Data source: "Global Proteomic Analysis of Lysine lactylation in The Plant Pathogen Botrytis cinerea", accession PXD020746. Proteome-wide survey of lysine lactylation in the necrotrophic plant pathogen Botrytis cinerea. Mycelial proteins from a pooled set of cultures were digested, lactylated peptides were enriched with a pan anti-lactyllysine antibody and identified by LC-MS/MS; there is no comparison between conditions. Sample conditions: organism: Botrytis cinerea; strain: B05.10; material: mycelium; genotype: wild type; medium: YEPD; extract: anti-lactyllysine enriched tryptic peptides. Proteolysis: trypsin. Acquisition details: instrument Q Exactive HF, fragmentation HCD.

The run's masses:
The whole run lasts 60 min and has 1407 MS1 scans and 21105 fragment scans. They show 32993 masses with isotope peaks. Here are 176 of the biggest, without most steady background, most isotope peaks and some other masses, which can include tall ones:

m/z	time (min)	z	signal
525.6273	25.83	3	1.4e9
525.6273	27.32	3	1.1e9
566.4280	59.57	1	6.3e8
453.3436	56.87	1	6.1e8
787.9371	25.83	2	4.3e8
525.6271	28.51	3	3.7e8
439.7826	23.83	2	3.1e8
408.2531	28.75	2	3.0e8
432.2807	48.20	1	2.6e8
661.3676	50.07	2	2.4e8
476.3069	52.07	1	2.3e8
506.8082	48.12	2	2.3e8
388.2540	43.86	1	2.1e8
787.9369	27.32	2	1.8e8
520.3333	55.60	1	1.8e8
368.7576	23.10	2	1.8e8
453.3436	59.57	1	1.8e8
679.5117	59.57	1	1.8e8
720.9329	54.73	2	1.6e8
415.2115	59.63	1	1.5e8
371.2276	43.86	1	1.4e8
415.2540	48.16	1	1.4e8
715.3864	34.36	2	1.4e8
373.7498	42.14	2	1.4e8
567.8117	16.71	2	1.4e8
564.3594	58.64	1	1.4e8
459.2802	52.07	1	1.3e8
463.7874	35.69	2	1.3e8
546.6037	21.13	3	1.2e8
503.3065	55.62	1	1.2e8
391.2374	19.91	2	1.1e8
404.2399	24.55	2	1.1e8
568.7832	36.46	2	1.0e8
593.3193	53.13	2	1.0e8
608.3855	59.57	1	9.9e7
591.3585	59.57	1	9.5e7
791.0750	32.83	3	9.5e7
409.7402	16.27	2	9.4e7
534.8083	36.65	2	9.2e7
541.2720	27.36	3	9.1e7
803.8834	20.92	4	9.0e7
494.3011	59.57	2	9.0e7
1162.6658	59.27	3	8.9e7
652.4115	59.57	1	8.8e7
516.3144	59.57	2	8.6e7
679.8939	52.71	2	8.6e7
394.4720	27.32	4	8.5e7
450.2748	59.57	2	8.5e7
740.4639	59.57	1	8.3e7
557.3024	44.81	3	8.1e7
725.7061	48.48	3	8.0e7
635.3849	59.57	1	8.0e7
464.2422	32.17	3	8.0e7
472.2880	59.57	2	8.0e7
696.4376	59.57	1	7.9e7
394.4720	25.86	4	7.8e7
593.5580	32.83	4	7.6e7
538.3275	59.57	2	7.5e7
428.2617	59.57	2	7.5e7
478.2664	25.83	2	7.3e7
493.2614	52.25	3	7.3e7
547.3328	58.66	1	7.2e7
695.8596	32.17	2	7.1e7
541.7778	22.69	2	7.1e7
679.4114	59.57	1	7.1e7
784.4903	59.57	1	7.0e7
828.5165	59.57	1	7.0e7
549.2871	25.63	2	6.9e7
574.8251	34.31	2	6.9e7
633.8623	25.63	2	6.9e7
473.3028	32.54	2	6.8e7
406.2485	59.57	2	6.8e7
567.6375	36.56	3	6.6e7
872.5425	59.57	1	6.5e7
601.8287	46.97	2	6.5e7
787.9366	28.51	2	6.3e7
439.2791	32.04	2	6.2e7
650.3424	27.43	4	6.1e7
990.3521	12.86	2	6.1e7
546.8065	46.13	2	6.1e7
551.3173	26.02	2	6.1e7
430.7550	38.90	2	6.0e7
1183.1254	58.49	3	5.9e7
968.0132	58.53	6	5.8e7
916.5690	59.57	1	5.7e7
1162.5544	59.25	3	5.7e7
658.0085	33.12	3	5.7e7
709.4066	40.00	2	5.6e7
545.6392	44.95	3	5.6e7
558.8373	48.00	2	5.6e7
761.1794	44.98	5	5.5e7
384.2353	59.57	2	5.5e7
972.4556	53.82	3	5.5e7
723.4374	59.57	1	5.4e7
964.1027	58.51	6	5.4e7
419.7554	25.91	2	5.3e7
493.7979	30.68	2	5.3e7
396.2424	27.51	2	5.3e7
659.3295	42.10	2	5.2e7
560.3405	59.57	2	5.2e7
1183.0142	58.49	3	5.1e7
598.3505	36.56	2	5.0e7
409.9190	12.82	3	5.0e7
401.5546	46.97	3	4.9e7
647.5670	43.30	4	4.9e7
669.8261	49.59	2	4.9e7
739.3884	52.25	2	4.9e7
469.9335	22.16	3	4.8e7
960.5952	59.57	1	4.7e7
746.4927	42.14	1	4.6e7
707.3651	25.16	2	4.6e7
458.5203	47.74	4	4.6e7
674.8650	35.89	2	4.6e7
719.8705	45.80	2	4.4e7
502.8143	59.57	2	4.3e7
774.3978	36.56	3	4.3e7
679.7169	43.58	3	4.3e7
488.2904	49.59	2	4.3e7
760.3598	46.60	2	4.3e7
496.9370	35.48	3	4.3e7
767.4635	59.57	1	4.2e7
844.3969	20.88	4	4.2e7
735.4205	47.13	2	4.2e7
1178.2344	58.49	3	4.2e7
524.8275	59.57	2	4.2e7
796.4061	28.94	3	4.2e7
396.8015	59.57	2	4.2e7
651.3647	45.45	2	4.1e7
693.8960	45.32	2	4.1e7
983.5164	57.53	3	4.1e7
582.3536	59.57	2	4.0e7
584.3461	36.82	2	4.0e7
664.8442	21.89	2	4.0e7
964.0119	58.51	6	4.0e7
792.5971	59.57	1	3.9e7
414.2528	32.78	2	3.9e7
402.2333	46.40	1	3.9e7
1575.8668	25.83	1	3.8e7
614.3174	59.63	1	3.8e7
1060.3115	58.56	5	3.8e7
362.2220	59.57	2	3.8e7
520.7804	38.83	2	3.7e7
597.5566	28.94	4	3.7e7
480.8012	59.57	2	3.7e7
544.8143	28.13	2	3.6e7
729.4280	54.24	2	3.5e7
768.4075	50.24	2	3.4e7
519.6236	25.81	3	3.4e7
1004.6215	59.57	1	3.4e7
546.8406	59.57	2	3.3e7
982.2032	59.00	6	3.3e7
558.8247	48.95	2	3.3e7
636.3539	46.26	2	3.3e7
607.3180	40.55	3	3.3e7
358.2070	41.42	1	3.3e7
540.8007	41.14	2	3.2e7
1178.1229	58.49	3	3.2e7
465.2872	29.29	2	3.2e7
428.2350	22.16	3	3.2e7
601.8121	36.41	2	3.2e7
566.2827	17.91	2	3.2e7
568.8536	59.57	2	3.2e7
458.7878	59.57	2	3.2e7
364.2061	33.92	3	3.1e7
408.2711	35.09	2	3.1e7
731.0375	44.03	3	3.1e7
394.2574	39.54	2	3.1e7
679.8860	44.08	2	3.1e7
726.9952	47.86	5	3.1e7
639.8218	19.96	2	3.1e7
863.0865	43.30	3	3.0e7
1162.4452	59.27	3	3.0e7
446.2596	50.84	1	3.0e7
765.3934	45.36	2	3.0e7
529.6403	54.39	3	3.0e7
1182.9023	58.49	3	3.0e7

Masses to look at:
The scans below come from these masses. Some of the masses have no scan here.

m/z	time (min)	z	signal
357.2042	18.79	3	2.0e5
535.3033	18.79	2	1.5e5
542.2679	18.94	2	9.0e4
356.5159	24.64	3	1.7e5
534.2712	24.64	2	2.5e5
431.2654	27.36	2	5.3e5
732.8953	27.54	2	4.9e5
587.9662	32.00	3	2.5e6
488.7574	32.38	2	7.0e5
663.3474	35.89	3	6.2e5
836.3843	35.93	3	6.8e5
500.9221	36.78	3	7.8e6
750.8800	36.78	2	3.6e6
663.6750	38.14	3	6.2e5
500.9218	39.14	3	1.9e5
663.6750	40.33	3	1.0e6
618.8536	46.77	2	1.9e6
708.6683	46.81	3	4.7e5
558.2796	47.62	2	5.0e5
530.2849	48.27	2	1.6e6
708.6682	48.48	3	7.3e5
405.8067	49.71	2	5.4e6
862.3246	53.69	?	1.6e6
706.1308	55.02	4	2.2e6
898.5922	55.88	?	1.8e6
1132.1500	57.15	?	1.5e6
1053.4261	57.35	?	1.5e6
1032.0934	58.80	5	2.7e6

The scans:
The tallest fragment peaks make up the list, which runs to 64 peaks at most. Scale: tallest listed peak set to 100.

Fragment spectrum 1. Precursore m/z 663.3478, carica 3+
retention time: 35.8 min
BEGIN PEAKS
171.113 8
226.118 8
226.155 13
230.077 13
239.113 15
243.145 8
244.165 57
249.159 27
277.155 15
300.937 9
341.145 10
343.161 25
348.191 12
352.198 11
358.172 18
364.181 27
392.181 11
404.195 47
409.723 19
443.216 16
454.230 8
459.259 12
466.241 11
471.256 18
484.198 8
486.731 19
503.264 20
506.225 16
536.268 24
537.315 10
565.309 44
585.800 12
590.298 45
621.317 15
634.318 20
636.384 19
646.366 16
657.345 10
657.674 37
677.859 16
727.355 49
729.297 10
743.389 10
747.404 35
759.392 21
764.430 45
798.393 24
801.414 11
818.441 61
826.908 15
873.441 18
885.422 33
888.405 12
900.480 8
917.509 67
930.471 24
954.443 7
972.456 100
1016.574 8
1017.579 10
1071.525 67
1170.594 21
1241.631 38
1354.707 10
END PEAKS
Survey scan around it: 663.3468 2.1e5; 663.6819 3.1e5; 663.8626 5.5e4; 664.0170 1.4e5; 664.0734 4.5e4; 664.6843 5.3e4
Proposed peptides:
* KNDIYIAVVSSAHSVC(cam)PK | 99%
Marked peaks: {"y2 +PK": 244.165, "y3 +C(cam)": 404.195, "y4 +V": 503.264, "y5 +S": 590.298, "y6 +H": 727.355, "y6²⁺": 364.181, "y7 +A": 798.393, "y8 +S": 885.422, "y8²⁺": 443.216, "y9 +S": 972.456, "y9²⁺": 486.731, "y10 +V": 1071.525, "y10²⁺": 536.268, "y11 +V": 1170.594, "y11²⁺": 585.800, "y12 +A": 1241.631, "y12²⁺": 621.317, "y13 +I": 1354.707, "y13²⁺": 677.859, "y14²⁺ +Y": 759.392, "y16²⁺ +DI": 873.441, "y17²⁺ +N": 930.471, "b2 +KN": 243.145, "b3 +D": 358.172, "b4 +I": 471.256, "b5 +Y": 634.318, "b6 +I": 747.404, "b7 +A": 818.441, "b7²⁺": 409.723, "b8 +V": 917.509, "b8²⁺": 459.259, "b9 +V": 1016.574, "b14²⁺": 743.389, "y2-H2O": 226.155, "y9-H2O": 954.443, "b2-NH3": 226.118, "b3-NH3": 341.145, "b4-NH3": 454.230, "b7-NH3": 801.414, "b8-NH3": 900.480, "parent-H2O³⁺": 657.345, "parent-NH3³⁺": 657.674, "internal-AV": 171.113, "internal-ND": 230.077, "internal-IY-CO": 249.159, "internal-IY": 277.155, "internal-NDI": 343.161, "internal-YIA": 348.191, "internal-DIY": 392.181, "internal-HSVC(cam)": 484.198, "internal-NDIY": 506.225, "b9+i": 1017.579}

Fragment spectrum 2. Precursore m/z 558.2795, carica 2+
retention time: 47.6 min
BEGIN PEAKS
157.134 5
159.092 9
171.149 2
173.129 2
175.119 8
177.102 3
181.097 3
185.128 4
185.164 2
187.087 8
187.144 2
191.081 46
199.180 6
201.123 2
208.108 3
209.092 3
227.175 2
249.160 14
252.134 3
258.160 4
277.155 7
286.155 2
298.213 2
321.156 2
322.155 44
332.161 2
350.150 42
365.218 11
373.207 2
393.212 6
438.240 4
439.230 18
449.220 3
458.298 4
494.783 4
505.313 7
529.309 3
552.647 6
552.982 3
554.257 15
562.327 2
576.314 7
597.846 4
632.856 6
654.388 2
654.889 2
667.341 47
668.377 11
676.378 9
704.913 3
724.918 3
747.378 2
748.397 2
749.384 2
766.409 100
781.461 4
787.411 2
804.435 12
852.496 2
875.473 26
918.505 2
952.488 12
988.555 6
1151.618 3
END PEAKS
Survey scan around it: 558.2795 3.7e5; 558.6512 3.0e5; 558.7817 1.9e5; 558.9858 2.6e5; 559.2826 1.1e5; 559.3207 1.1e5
Proposed peptides:
* YWVLDTYR | 99%
Marked peaks: {"y1 +R": 175.119, "y3 +TY": 439.230, "y4 +D": 554.257, "y5 +L": 667.341, "y6 +V": 766.409, "y7 +W": 952.488, "b2 +YW": 350.150, "b3 +V": 449.220, "y2-NH3": 321.156, "y6-H2O": 748.397, "y6-NH3": 749.384, "a2": 322.155, "internal-WV-CO": 258.160, "internal-WV": 286.155, "imm W": 159.092}

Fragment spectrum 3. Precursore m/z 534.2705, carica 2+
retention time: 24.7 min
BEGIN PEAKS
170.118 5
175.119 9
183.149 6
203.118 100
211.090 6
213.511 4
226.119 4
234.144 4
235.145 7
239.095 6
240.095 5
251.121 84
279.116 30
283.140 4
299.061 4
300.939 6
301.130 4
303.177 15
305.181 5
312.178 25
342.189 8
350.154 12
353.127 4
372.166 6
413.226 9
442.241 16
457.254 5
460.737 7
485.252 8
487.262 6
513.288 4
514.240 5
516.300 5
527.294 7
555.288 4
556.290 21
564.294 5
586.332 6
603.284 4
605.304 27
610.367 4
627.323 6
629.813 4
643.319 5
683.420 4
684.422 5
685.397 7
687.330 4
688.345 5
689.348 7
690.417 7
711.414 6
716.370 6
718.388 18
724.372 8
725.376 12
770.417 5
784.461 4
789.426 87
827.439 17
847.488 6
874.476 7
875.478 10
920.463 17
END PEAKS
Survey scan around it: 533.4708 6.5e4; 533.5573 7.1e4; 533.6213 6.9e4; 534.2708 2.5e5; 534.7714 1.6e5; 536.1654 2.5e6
Proposed peptides:
* FMALYHASK | 99%
Marked peaks: {"y2 +SK": 234.144, "y3 +A": 305.181, "y4 +H": 442.241, "y5 +Y": 605.304, "y6 +L": 718.388, "y7 +A": 789.426, "y8 +M": 920.463, "y8²⁺": 460.737, "b2 +FM": 279.116, "b3 +A": 350.154, "a2": 251.121, "internal-YH": 301.130, "internal-YHA": 372.166, "internal-ALYH": 485.252}

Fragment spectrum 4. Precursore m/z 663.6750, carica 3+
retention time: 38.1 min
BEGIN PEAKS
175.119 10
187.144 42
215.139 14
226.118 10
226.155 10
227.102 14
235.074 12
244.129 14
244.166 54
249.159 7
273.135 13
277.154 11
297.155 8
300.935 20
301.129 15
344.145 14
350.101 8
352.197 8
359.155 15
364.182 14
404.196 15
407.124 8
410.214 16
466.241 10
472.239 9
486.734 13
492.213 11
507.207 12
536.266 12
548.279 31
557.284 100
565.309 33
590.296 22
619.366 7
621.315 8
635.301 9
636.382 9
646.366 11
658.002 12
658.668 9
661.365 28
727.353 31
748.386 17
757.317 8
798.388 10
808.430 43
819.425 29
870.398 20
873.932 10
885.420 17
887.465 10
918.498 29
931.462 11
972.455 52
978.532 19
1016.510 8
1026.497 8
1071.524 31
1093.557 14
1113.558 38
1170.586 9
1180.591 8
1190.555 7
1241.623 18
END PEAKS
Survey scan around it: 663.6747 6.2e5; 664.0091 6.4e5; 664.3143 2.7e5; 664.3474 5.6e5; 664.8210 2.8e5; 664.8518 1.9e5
Compared with scan 1, this peptide measures about 0.98 Da heavier. Recurring here: that scan's y8, y9, y9²⁺, y10, y10²⁺, y11, y12 and y12²⁺. Shifted by that mass: scan 1's b2 to 244.129, b3 to 359.155, b4 to 472.239, b5 to 635.301, b6 to 748.386.
Proposed peptides:
* KN(deam)DIYIAVVSSAHSVC(cam)PK | 90%
Marked peaks: {"y2 +PK": 244.166, "y3 +C(cam)": 404.196, "y5 +SV": 590.296, "y6 +H": 727.353, "y6²⁺": 364.182, "y7 +A": 798.388, "y8 +S": 885.420, "y9 +S": 972.455, "y9²⁺": 486.734, "y10 +V": 1071.524, "y10²⁺": 536.266, "y11 +V": 1170.586, "y12 +A": 1241.623, "y12²⁺": 621.315, "b2 +KN(deam)": 244.129, "b3 +D": 359.155, "b4 +I": 472.239, "b5 +Y": 635.301, "b6 +I": 748.386, "b7 +A": 819.425, "b7²⁺": 410.214, "b8 +V": 918.498, "y2-H2O": 226.155, "b2-H2O": 226.118, "b2-NH3": 227.102, "parent-NH3³⁺": 658.002, "internal-IY-CO": 249.159, "internal-IY": 277.154, "internal-N(deam)DI": 344.145, "internal-N(deam)DIY": 507.207}

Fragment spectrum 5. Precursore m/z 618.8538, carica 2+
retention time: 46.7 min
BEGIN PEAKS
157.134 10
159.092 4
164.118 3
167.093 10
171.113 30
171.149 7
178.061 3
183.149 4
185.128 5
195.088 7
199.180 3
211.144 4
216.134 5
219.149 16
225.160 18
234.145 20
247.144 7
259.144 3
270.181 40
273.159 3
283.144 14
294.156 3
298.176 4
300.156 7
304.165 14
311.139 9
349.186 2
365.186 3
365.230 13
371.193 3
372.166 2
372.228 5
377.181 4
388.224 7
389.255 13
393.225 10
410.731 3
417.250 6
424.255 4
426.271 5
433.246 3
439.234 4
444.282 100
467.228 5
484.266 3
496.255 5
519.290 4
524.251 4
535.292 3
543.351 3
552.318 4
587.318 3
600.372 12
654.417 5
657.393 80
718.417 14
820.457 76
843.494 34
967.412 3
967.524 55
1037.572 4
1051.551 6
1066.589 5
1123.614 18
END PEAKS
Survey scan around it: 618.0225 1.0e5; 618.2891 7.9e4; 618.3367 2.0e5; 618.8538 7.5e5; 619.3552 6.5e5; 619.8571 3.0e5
Proposed peptides:
* IGVFYGGVPISK | 99%
Marked peaks: {"y2 +SK": 234.145, "y4 +PI": 444.282, "y5 +V": 543.351, "y6 +G": 600.372, "y7 +G": 657.393, "y8 +Y": 820.457, "y8²⁺": 410.731, "y9 +F": 967.524, "y9²⁺": 484.266, "y10 +V": 1066.589, "y11 +G": 1123.614, "b2 +IG": 171.113, "b3 +V": 270.181, "b4 +F": 417.250, "y2-H2O": 216.134, "y4-H2O": 426.271, "a4": 389.255, "internal-PI-CO": 183.149, "internal-PI": 211.144, "internal-VF-CO": 219.149, "internal-VF": 247.144, "internal-FY-CO": 283.144, "internal-PIS": 298.176, "internal-GVF": 304.165, "internal-FY": 311.139, "internal-YGGV": 377.181, "internal-GVFY": 467.228}

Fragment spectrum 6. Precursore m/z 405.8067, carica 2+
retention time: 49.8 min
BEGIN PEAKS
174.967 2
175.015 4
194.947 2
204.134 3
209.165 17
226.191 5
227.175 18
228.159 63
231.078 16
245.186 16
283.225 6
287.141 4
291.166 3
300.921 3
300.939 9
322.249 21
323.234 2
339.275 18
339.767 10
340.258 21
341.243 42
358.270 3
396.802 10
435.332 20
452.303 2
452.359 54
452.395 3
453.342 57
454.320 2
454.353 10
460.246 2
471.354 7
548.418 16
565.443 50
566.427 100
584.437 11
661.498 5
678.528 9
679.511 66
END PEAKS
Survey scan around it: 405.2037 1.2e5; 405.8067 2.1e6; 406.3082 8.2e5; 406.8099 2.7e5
Proposed peptides: no peptide assigned

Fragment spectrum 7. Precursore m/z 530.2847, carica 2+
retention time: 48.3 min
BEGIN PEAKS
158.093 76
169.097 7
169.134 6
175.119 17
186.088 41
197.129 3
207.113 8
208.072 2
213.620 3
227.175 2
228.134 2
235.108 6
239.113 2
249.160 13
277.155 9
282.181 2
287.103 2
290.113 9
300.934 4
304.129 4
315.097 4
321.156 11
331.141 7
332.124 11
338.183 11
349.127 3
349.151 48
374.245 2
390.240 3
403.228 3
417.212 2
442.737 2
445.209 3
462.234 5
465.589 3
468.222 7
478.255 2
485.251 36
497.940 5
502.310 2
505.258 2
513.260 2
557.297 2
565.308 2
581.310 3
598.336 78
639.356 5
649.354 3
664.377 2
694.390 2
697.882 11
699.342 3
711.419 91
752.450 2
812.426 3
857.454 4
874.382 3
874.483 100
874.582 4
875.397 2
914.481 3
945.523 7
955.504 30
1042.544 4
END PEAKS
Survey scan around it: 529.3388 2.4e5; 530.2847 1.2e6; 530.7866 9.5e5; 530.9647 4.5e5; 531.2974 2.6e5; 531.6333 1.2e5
Proposed peptides:
* NAYLLFYR | 99%
Marked peaks: {"y1 +R": 175.119, "y2 +Y": 338.183, "y3 +F": 485.251, "y4 +L": 598.336, "y5 +L": 711.419, "y6 +Y": 874.483, "y7 +A": 945.523, "b2 +NA": 186.088, "b3 +Y": 349.151, "b4 +L": 462.234, "y3-NH3": 468.222, "y4-NH3": 581.310, "y5-NH3": 694.390, "y6-NH3": 857.454, "b3-H2O": 331.141, "b3-NH3": 332.124, "b4-NH3": 445.209, "a2": 158.093, "a3": 321.156, "internal-AY-CO": 207.113, "internal-LL": 227.175, "internal-AY": 235.108, "internal-YL-CO": 249.160, "internal-YL": 277.155, "internal-LLF": 374.245, "internal-YLL": 390.240}

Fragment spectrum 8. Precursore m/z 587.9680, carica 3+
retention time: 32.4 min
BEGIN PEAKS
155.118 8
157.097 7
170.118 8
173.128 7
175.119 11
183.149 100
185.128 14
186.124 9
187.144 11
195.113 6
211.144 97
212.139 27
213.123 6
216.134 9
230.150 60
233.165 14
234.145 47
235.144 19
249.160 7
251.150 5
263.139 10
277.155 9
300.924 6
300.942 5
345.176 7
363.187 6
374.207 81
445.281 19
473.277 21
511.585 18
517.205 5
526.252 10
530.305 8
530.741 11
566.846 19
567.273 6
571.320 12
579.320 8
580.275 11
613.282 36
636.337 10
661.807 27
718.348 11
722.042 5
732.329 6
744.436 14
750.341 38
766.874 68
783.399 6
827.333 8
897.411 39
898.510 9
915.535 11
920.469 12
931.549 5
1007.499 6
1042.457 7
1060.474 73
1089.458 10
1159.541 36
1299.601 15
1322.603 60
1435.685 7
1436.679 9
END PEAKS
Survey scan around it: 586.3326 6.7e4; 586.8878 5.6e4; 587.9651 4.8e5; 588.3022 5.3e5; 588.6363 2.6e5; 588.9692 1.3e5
Proposed peptides:
* TKPLYVYFHSYESK | 99%
Marked peaks: {"y2 +SK": 234.145, "y3 +E": 363.187, "y4 +Y": 526.252, "y5 +S": 613.282, "y6 +H": 750.341, "y7 +F": 897.411, "y8 +Y": 1060.474, "y8²⁺": 530.741, "y9 +V": 1159.541, "y9²⁺": 580.275, "y10 +Y": 1322.603, "y10²⁺": 661.807, "y11 +L": 1435.685, "y11²⁺": 718.348, "y12²⁺ +P": 766.874, "y12³⁺": 511.585, "b2 +TK": 230.150, "y2-H2O": 216.134, "y3-H2O": 345.176, "y6-H2O": 732.329, "y8-H2O": 1042.457, "b2-H2O": 212.139, "b2-NH3": 213.123, "internal-PL-CO": 183.149, "internal-PL": 211.144, "internal-YV-CO": 235.144, "internal-LY-CO": 249.160, "internal-YV": 263.139, "internal-LY": 277.155, "internal-PLY": 374.207, "internal-PLYV": 473.277, "internal-HSYE": 517.205, "internal-PLYVY": 636.337, "y11+i": 1436.679}

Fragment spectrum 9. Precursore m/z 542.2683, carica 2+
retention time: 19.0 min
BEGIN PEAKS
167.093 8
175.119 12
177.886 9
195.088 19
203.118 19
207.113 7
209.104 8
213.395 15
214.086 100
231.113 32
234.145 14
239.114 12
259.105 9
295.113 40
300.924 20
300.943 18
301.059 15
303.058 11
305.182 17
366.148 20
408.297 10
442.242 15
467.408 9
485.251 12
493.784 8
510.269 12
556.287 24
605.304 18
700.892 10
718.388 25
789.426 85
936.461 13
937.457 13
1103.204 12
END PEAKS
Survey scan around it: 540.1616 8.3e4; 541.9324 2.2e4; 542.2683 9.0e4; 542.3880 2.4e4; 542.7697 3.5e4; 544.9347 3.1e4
Relative to scan 3, the neutral mass is about 16.00 Da heavier. Shared peaks include that scan's y2, y3, y4, y5, y6 and y7. Shifted by that mass: scan 3's b2 to 295.113, b3 to 366.148, y8 to 936.461.
Proposed peptides:
* FM(ox)ALYHASK | 99%
Marked peaks: {"y2 +SK": 234.145, "y3 +A": 305.182, "y4 +H": 442.242, "y5 +Y": 605.304, "y6 +L": 718.388, "y7 +A": 789.426, "y8 +M(ox)": 936.461, "b2 +FM(ox)": 295.113, "b3 +A": 366.148, "b2-CH4SO": 231.113, "parent-CH4SO²⁺": 510.269, "internal-ALYH": 485.251, "y8+i": 937.457}

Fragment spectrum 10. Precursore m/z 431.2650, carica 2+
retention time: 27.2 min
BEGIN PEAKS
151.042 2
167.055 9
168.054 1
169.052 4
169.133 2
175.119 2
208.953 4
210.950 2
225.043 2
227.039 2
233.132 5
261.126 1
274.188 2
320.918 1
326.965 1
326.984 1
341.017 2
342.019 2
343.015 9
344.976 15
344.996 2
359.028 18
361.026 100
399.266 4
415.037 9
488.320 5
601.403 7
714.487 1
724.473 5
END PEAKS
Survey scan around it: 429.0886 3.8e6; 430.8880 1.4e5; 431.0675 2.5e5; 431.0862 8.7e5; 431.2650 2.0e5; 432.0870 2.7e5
Proposed peptides:
* M(ox)IISILR | 30%
* M(ox)ILSILR | 30%
* M(ox)IISLIR | 30%
Leucine and isoleucine cannot be told apart here.
Marked peaks (first sequence): {"y1 +R": 175.119, "y4 +SIL": 488.320, "y5 +I": 601.403, "y6 +I": 714.487, "b2 +M(ox)I": 261.126, "a2": 233.132, "parent-CH4SO²⁺": 399.266}

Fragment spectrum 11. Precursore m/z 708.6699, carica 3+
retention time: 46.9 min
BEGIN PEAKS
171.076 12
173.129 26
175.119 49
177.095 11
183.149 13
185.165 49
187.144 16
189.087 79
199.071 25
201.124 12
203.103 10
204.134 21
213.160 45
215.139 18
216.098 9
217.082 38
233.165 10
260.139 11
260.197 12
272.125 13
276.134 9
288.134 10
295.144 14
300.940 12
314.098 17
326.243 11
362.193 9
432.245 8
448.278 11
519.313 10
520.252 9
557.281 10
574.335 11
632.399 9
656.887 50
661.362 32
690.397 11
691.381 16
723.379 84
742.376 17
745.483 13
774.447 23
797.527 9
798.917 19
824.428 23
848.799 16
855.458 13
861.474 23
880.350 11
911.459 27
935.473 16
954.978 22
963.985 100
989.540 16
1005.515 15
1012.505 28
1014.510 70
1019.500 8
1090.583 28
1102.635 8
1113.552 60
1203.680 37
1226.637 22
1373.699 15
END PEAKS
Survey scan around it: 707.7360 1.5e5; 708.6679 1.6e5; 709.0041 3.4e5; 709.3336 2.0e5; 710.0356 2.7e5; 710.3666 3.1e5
Proposed peptides:
* DTN(deam)GSQFFITTSTPGHLDGK | 90%
Marked peaks: {"y2 +GK": 204.134, "y4 +LD": 432.245, "y7 +PGH": 723.379, "y7²⁺": 362.193, "y8 +T": 824.428, "y9 +S": 911.459, "y10 +T": 1012.505, "y11 +T": 1113.552, "y11²⁺": 557.281, "y12 +I": 1226.637, "y13 +F": 1373.699, "b2 +DT": 217.082, "b2-H2O": 199.071, "b3-H2O": 314.098, "b8-H2O": 880.350, "a2": 189.087, "internal-PGHLD": 520.252}

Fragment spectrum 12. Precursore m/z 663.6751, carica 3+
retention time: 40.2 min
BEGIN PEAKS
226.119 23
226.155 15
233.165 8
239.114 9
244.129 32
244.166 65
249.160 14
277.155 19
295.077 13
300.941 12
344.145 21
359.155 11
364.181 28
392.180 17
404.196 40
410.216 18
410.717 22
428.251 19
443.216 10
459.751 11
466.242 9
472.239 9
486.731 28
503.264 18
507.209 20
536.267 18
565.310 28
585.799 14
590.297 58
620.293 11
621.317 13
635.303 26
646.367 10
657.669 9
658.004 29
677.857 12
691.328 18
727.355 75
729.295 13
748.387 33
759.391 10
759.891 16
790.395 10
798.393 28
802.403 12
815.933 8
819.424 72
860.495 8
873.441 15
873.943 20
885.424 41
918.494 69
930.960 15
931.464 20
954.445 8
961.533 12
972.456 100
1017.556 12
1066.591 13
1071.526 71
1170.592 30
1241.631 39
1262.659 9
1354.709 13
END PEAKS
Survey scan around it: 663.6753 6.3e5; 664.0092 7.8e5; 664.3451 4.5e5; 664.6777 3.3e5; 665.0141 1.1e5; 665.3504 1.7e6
Same precursor as scan 4, but 2 min later. The peaks in common include scan 4's y8, y9, y9²⁺, y10, y10²⁺, y11, y12 and y12²⁺.
Proposed peptides:
* KN(deam)DIYIAVVSSAHSVC(cam)PK | 95%
Marked peaks: {"y2 +PK": 244.166, "y3 +C(cam)": 404.196, "y4 +V": 503.264, "y5 +S": 590.297, "y6 +H": 727.355, "y6²⁺": 364.181, "y7 +A": 798.393, "y8 +S": 885.424, "y8²⁺": 443.216, "y9 +S": 972.456, "y9²⁺": 486.731, "y10 +V": 1071.526, "y10²⁺": 536.267, "y11 +V": 1170.592, "y11²⁺": 585.799, "y12 +A": 1241.631, "y12²⁺": 621.317, "y13 +I": 1354.709, "y13²⁺": 677.857, "y14²⁺ +Y": 759.391, "y15²⁺ +I": 815.933, "y17²⁺ +N(deam)D": 930.960, "b2 +KN(deam)": 244.129, "b3 +D": 359.155, "b4 +I": 472.239, "b5 +Y": 635.303, "b6 +I": 748.387, "b7 +A": 819.424, "b7²⁺": 410.216, "b8 +V": 918.494, "b8²⁺": 459.751, "b9 +V": 1017.556, "b12 +SSA": 1262.659, "y2-H2O": 226.155, "y9-H2O": 954.445, "b2-H2O": 226.119, "b7-NH3": 802.403, "parent-H2O³⁺": 657.669, "parent-NH3³⁺": 658.004, "internal-IY-CO": 249.160, "internal-IY": 277.155, "internal-N(deam)DI": 344.145, "internal-DIY": 392.180, "internal-N(deam)DIY": 507.209, "y14²⁺+i": 759.891, "y17²⁺+i": 931.464}

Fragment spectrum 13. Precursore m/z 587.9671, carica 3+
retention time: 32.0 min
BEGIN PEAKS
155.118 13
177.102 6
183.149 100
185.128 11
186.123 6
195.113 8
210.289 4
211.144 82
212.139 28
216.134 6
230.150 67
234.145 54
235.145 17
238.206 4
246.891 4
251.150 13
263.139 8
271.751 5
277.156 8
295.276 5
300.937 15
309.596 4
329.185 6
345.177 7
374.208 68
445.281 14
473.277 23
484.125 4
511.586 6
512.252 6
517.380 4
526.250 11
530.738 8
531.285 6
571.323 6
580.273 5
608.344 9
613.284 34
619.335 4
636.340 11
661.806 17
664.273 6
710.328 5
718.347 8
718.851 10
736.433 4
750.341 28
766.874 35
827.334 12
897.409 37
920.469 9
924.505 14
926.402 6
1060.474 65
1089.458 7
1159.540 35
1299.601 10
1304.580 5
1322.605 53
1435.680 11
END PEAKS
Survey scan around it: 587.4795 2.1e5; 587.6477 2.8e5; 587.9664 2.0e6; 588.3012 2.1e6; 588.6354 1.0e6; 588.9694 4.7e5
The same precursor as scan 8 and at about the same time. The peaks in common include that scan's y9, y9²⁺, y10, y10²⁺, y11, y11²⁺, y12²⁺ and y12³⁺.
Proposed peptides:
* TKPLYVYFHSYESK | 99%
Marked peaks: {"y2 +SK": 234.145, "y4 +YE": 526.250, "y5 +S": 613.284, "y6 +H": 750.341, "y7 +F": 897.409, "y8 +Y": 1060.474, "y8²⁺": 530.738, "y9 +V": 1159.540, "y9²⁺": 580.273, "y10 +Y": 1322.605, "y10²⁺": 661.806, "y11 +L": 1435.680, "y11²⁺": 718.347, "y12²⁺ +P": 766.874, "y12³⁺": 511.586, "b2 +TK": 230.150, "y2-H2O": 216.134, "y3-H2O": 345.177, "b2-H2O": 212.139, "internal-PL-CO": 183.149, "internal-PL": 211.144, "internal-YV-CO": 235.145, "internal-YV": 263.139, "internal-LY": 277.156, "internal-PLY": 374.208, "internal-PLYV": 473.277, "internal-PLYVY": 636.340, "y11²⁺+i": 718.851}

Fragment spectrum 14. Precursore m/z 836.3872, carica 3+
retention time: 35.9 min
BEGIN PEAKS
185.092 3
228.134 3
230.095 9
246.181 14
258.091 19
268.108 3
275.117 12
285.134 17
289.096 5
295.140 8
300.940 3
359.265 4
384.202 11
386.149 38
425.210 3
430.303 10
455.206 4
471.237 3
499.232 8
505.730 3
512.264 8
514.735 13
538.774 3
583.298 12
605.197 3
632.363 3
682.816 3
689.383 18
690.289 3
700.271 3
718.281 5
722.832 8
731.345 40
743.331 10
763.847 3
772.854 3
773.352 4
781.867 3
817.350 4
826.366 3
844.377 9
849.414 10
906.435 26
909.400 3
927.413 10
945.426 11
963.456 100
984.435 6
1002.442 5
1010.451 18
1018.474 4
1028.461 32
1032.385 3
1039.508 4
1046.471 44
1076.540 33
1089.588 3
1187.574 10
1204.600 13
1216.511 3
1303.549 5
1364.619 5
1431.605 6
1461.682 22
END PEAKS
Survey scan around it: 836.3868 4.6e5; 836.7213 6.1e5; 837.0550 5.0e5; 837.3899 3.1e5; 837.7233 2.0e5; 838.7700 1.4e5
Proposed peptides:
* FHVQAC(cam)TTTPC(cam)QLGGC(cam)GSDAIVK | 99%
Marked peaks: {"y2 +VK": 246.181, "y3 +I": 359.265, "y4 +A": 430.303, "y6 +SD": 632.363, "y7 +G": 689.383, "y8 +C(cam)": 849.414, "y8²⁺": 425.210, "y9 +G": 906.435, "y10 +G": 963.456, "y11 +L": 1076.540, "y11²⁺": 538.774, "y12 +Q": 1204.600, "y13 +C(cam)": 1364.619, "y13²⁺": 682.816, "y14 +P": 1461.682, "y14²⁺": 731.345, "y15²⁺ +T": 781.867, "b2 +FH": 285.134, "b3 +V": 384.202, "b4 +Q": 512.264, "b5 +A": 583.298, "b6 +C(cam)": 743.331, "b7 +T": 844.377, "b8 +T": 945.426, "b9 +T": 1046.471, "b11 +PC(cam)": 1303.549, "b12 +Q": 1431.605, "b13²⁺ +L": 772.854, "y12-NH3": 1187.574, "y14-NH3²⁺": 722.832, "y15-NH3²⁺": 773.352, "b7-H2O": 826.366, "b8-H2O": 927.413, "b9-H2O": 1028.461, "b9-H2O²⁺": 514.735, "b13-H2O²⁺": 763.847, "a9": 1018.474, "internal-VQ": 228.134, "internal-PC(cam)-CO": 230.095, "internal-PC(cam)": 258.091, "internal-C(cam)Q": 289.096, "internal-PC(cam)Q": 386.149, "internal-PC(cam)QL": 499.232}

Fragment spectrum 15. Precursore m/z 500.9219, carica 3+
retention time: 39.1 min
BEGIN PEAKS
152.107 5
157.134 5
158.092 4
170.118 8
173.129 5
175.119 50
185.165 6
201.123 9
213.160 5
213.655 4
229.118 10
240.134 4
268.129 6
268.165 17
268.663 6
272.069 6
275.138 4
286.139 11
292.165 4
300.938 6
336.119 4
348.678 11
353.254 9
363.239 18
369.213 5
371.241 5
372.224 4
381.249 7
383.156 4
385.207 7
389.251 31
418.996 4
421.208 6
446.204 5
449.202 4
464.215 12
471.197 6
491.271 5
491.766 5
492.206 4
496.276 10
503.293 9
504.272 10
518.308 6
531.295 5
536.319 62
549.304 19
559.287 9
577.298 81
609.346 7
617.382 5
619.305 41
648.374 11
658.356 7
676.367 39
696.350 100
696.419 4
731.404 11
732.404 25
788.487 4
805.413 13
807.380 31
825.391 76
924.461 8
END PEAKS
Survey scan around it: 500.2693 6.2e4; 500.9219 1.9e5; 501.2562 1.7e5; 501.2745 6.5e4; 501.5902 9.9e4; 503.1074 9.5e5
Proposed peptides:
* KYDGIVEC(cam)FK(hib)R | 90%
Marked peaks: {"y1 +R": 175.119, "y2 +K(hib)": 389.251, "y3 +F": 536.319, "y3²⁺": 268.663, "y4 +C(cam)": 696.350, "y4²⁺": 348.678, "y5 +E": 825.391, "y6 +V": 924.461, "b2 +KY": 292.165, "b4 +DG": 464.215, "b5 +I": 577.298, "b6 +V": 676.367, "b7 +E": 805.413, "y1-NH3": 158.092, "y2-H2O": 371.241, "y2-NH3": 372.224, "y3-H2O": 518.308, "y5-H2O": 807.380, "b2-NH3": 275.138, "b4-H2O": 446.204, "b5-H2O": 559.287, "b6-H2O": 658.356, "a5": 549.304, "a6": 648.374, "internal-IV-CO": 185.165, "internal-VE-CO": 201.123, "internal-IV": 213.160, "internal-VE": 229.118, "internal-DGI": 286.139, "internal-YDG": 336.119, "internal-DGIV": 385.207, "internal-YDGI": 449.202}

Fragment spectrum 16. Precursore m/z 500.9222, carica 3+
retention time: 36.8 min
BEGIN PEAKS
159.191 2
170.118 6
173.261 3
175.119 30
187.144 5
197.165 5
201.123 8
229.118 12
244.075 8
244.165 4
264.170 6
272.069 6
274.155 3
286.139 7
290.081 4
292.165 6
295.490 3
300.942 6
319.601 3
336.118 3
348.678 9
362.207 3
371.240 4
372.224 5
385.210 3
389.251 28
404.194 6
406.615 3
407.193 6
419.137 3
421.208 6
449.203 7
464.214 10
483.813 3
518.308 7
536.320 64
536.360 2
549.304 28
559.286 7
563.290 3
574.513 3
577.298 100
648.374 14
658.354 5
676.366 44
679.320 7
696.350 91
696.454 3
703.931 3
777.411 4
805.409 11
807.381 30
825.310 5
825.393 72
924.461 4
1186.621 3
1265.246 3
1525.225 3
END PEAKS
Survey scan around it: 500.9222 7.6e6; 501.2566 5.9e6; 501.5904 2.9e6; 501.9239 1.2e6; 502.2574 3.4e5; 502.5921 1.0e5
The same precursor as scan 15, but 2 min earlier. The peaks in common include scan 15's b7, y1, y2, y3, y4, y4²⁺, y5 and y6.
Proposed peptides:
* KYDGIVEC(cam)FK(hib)R | 90%
Marked peaks: {"y1 +R": 175.119, "y2 +K(hib)": 389.251, "y3 +F": 536.320, "y4 +C(cam)": 696.350, "y4²⁺": 348.678, "y5 +E": 825.393, "y6 +V": 924.461, "b2 +KY": 292.165, "b3 +D": 407.193, "b4 +G": 464.214, "b5 +I": 577.298, "b6 +V": 676.366, "b7 +E": 805.409, "y2-H2O": 371.240, "y2-NH3": 372.224, "y3-H2O": 518.308, "y4-NH3": 679.320, "y5-H2O": 807.381, "y5-H2O²⁺": 404.194, "b2-H2O": 274.155, "b5-H2O": 559.286, "b6-H2O": 658.354, "a2": 264.170, "a5": 549.304, "a6": 648.374, "a7": 777.411, "internal-VE-CO": 201.123, "internal-VE": 229.118, "internal-EC(cam)-H2O": 272.069, "internal-DGI": 286.139, "internal-EC(cam)": 290.081, "internal-YDG": 336.118, "internal-FK(hib)": 362.207, "internal-DGIV": 385.210, "internal-YDGI": 449.203}

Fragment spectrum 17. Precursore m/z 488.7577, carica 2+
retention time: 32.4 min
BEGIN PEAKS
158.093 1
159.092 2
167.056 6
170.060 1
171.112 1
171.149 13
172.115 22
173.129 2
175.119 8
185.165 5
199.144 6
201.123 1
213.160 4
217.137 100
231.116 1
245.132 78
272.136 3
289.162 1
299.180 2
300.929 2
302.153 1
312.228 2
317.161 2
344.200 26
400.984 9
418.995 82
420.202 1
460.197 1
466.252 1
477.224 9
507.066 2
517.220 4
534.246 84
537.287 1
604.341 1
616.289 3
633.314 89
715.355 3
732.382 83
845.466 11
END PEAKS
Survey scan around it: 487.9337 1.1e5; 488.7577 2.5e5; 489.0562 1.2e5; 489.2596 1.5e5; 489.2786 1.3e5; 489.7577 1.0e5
Proposed peptides:
* MLVVGGMNR | 99%
Marked peaks: {"y1 +R": 175.119, "y2 +N": 289.162, "y3 +M": 420.202, "y4 +G": 477.224, "y5 +G": 534.246, "y6 +V": 633.314, "y6²⁺": 317.161, "y7 +V": 732.382, "y8 +L": 845.466, "b2 +ML": 245.132, "b3 +V": 344.200, "y1-NH3": 158.093, "y2-NH3": 272.136, "y4-NH3": 460.197, "y5-NH3": 517.220, "y6-NH3": 616.289, "y7-NH3": 715.355, "a2": 217.137, "internal-VV-CO": 171.149, "internal-LV-CO": 185.165, "internal-VV": 199.144, "internal-LV": 213.160, "internal-LVV": 312.228}

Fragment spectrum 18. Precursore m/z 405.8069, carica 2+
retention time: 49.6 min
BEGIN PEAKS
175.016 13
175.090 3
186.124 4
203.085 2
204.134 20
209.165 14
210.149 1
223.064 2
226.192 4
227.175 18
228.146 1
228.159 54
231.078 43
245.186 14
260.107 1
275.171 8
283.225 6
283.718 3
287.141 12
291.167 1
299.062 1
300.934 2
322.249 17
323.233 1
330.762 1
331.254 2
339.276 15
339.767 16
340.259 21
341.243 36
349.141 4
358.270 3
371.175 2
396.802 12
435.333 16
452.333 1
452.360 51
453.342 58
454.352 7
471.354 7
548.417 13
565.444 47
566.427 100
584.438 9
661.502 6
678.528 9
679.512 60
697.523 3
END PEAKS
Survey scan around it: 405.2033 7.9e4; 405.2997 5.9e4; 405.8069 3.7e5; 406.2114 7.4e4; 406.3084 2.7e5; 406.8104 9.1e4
Proposed peptides: not identified

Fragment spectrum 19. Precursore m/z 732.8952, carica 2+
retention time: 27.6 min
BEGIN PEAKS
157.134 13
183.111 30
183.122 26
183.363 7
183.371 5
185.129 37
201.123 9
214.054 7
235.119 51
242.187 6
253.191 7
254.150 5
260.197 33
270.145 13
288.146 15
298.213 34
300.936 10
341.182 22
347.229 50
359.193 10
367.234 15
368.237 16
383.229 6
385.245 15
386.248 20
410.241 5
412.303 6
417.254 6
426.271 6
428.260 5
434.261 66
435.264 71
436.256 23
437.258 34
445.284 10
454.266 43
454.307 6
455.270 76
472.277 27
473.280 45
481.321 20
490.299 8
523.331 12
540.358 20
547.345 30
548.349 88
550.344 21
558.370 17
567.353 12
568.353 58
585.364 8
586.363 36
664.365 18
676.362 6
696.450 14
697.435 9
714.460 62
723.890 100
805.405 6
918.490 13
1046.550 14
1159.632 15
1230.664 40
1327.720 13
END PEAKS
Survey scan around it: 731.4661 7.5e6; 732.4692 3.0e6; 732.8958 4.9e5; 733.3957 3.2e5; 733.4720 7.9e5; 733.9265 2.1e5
Proposed peptides:
* HPALQLEADK(hib)TR | 85%
* another sequence or form | 15%
Marked peaks: {"y3 +K(hib)TR": 490.299, "y5 +AD": 676.362, "y6 +E": 805.405, "y7 +L": 918.490, "y8 +Q": 1046.550, "y9 +L": 1159.632, "y10 +A": 1230.664, "y11 +P": 1327.720, "y11²⁺": 664.365, "b2 +HP": 235.119, "b3-H2O": 288.146, "parent-H2O²⁺": 723.890, "internal-PALQ": 410.241, "internal-ALQL": 426.271}

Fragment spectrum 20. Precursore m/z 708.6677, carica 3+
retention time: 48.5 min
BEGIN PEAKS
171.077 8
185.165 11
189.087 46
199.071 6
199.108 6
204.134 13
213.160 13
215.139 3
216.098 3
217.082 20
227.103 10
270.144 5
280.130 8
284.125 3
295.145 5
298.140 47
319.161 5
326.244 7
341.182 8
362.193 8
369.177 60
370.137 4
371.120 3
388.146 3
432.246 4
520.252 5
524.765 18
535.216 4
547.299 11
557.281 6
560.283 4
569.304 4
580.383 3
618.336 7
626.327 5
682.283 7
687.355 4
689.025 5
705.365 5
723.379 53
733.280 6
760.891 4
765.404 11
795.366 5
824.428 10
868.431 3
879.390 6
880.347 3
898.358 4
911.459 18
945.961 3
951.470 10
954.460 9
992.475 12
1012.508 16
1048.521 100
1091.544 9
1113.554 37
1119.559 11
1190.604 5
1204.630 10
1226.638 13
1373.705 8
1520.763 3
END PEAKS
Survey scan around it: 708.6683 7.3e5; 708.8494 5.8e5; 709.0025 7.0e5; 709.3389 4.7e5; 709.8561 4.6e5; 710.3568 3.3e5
The same precursor as scan 11, but 2 min later. Shared peaks include that scan's y7²⁺, y8, y9, y10, y11, y11²⁺, y12 and y13.
Proposed peptides:
* DTN(deam)GSQFFITTSTPGHLDGK | 80%
* another sequence or form | 20%
Marked peaks: {"y2 +GK": 204.134, "y3 +D": 319.161, "y4 +L": 432.246, "y5 +H": 569.304, "y6 +G": 626.327, "y7 +P": 723.379, "y7²⁺": 362.193, "y8 +T": 824.428, "y9 +S": 911.459, "y10 +T": 1012.508, "y11 +T": 1113.554, "y11²⁺": 557.281, "y12 +I": 1226.638, "y13 +F": 1373.705, "y13²⁺": 687.355, "y14 +F": 1520.763, "y14²⁺": 760.891, "y16²⁺ +SQ": 868.431, "y18²⁺ +N(deam)G": 954.460, "b2 +DT": 217.082, "b8": 898.358, "y7-H2O": 705.365, "b2-H2O": 199.071, "b4-H2O": 371.120, "b7-H2O": 733.280, "b8-H2O": 880.347, "a2": 189.087, "internal-TP": 199.108, "internal-IT": 215.139, "internal-SQ": 216.098, "internal-FF": 295.145, "internal-N(deam)GSQ": 388.146, "internal-PGHLD": 520.252}

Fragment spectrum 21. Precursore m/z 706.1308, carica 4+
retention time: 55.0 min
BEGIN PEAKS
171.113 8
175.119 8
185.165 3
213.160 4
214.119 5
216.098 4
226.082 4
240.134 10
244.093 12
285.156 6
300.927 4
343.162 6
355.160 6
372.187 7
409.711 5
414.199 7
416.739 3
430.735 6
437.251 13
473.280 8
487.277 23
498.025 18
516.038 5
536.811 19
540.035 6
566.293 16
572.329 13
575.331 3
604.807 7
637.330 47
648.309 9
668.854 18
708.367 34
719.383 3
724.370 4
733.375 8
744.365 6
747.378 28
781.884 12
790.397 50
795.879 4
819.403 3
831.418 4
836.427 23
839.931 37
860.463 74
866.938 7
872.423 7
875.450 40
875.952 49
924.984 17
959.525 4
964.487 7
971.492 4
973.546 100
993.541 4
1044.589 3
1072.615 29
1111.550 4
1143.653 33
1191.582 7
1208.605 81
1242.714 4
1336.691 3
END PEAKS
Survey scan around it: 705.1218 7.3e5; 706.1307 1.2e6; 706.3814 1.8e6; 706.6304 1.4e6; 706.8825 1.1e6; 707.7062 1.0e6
Proposed peptides:
* DGLGPHAVILVAVNEKPFQQAAEYVR | 99%
Marked peaks: {"y1 +R": 175.119, "y3 +YV": 437.251, "y4 +E": 566.293, "y5 +A": 637.330, "y6 +A": 708.367, "y7 +Q": 836.427, "y8 +Q": 964.487, "y9 +F": 1111.550, "y10 +P": 1208.605, "y10²⁺": 604.807, "y11 +K": 1336.691, "y11²⁺": 668.854, "y12²⁺ +E": 733.375, "y13²⁺ +N": 790.397, "y14²⁺ +V": 839.931, "y15²⁺ +A": 875.450, "y16²⁺ +V": 924.984, "b4": 343.162, "b7 +PHA": 648.309, "b8 +V": 747.378, "b9 +I": 860.463, "b9²⁺": 430.735, "b10 +L": 973.546, "b10²⁺": 487.277, "b11 +V": 1072.615, "b11²⁺": 536.811, "b12 +A": 1143.653, "b12²⁺": 572.329, "b13 +V": 1242.714, "b19²⁺": 993.541, "y7-NH3": 819.403, "y7-H2O²⁺": 409.711, "y10-NH3": 1191.582, "y12-H2O²⁺": 724.370, "y13-NH3²⁺": 781.884, "y14-NH3²⁺": 831.418, "y15-NH3²⁺": 866.938, "a8": 719.383, "internal-GL": 171.113, "internal-VI-CO": 185.165, "internal-VI": 213.160, "internal-VN": 214.119, "internal-NE-CO": 216.098, "internal-NE-H2O": 226.082, "internal-NE": 244.093, "internal-AVN": 285.156, "internal-NEK": 372.187, "internal-AVNE": 414.199, "y15²⁺+i": 875.952}

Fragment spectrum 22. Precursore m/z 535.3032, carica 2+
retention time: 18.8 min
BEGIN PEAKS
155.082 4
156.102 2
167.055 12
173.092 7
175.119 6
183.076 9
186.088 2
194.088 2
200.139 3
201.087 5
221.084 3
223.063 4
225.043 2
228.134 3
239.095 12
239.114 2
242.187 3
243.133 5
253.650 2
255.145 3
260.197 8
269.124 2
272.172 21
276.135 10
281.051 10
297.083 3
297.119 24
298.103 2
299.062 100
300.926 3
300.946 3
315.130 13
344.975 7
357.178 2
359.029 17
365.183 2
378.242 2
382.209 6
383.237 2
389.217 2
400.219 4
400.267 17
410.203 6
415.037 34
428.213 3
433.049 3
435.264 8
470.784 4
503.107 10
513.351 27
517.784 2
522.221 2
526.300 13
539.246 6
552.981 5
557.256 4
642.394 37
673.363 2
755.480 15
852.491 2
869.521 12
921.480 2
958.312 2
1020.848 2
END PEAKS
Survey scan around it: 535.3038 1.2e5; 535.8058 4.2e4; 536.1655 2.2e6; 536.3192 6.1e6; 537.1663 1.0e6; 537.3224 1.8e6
Proposed peptides:
* EANLEIKPR | 99%
Marked peaks: {"y1 +R": 175.119, "y2 +P": 272.172, "y3 +K": 400.267, "y4 +I": 513.351, "y5 +E": 642.394, "y6 +L": 755.480, "y6²⁺": 378.242, "y7 +N": 869.521, "y7²⁺": 435.264, "y8²⁺ +A": 470.784, "b2 +EA": 201.087, "b3 +N": 315.130, "b4 +L": 428.213, "b5 +E": 557.256, "y2-NH3": 255.145, "y3-NH3": 383.237, "y7-NH3": 852.491, "b2-H2O": 183.076, "b3-H2O": 297.119, "b3-NH3": 298.103, "b4-H2O": 410.203, "b5-H2O": 539.246, "a2": 173.092, "a4": 400.219, "parent-H2O²⁺": 526.300, "internal-AN": 186.088, "internal-NL-CO": 200.139, "internal-NL": 228.134, "internal-IK": 242.187, "internal-LE": 243.133, "internal-NLE": 357.178}

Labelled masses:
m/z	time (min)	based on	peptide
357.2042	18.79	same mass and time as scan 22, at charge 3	EANLEIKPR
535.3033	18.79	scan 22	EANLEIKPR
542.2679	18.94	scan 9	FM(ox)ALYHASK
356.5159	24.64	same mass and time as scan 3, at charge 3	FMALYHASK
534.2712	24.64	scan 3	FMALYHASK
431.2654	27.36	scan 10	M(ox)IISILR (I or L uncertain)
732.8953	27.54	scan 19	HPALQLEADK(hib)TR
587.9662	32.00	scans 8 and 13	TKPLYVYFHSYESK
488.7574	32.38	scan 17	MLVVGGMNR
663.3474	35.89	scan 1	KNDIYIAVVSSAHSVC(cam)PK
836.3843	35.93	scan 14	FHVQAC(cam)TTTPC(cam)QLGGC(cam)GSDAIVK
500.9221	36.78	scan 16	KYDGIVEC(cam)FK(hib)R
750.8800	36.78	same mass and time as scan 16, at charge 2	KYDGIVEC(cam)FK(hib)R
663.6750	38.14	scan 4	KN(deam)DIYIAVVSSAHSVC(cam)PK
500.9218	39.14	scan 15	KYDGIVEC(cam)FK(hib)R
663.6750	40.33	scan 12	KN(deam)DIYIAVVSSAHSVC(cam)PK
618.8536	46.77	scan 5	IGVFYGGVPISK
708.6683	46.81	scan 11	DTN(deam)GSQFFITTSTPGHLDGK
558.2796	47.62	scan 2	YWVLDTYR
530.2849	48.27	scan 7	NAYLLFYR
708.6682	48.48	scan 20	DTN(deam)GSQFFITTSTPGHLDGK (uncertain)
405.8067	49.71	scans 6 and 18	unknown
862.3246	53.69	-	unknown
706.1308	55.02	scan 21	DGLGPHAVILVAVNEKPFQQAAEYVR
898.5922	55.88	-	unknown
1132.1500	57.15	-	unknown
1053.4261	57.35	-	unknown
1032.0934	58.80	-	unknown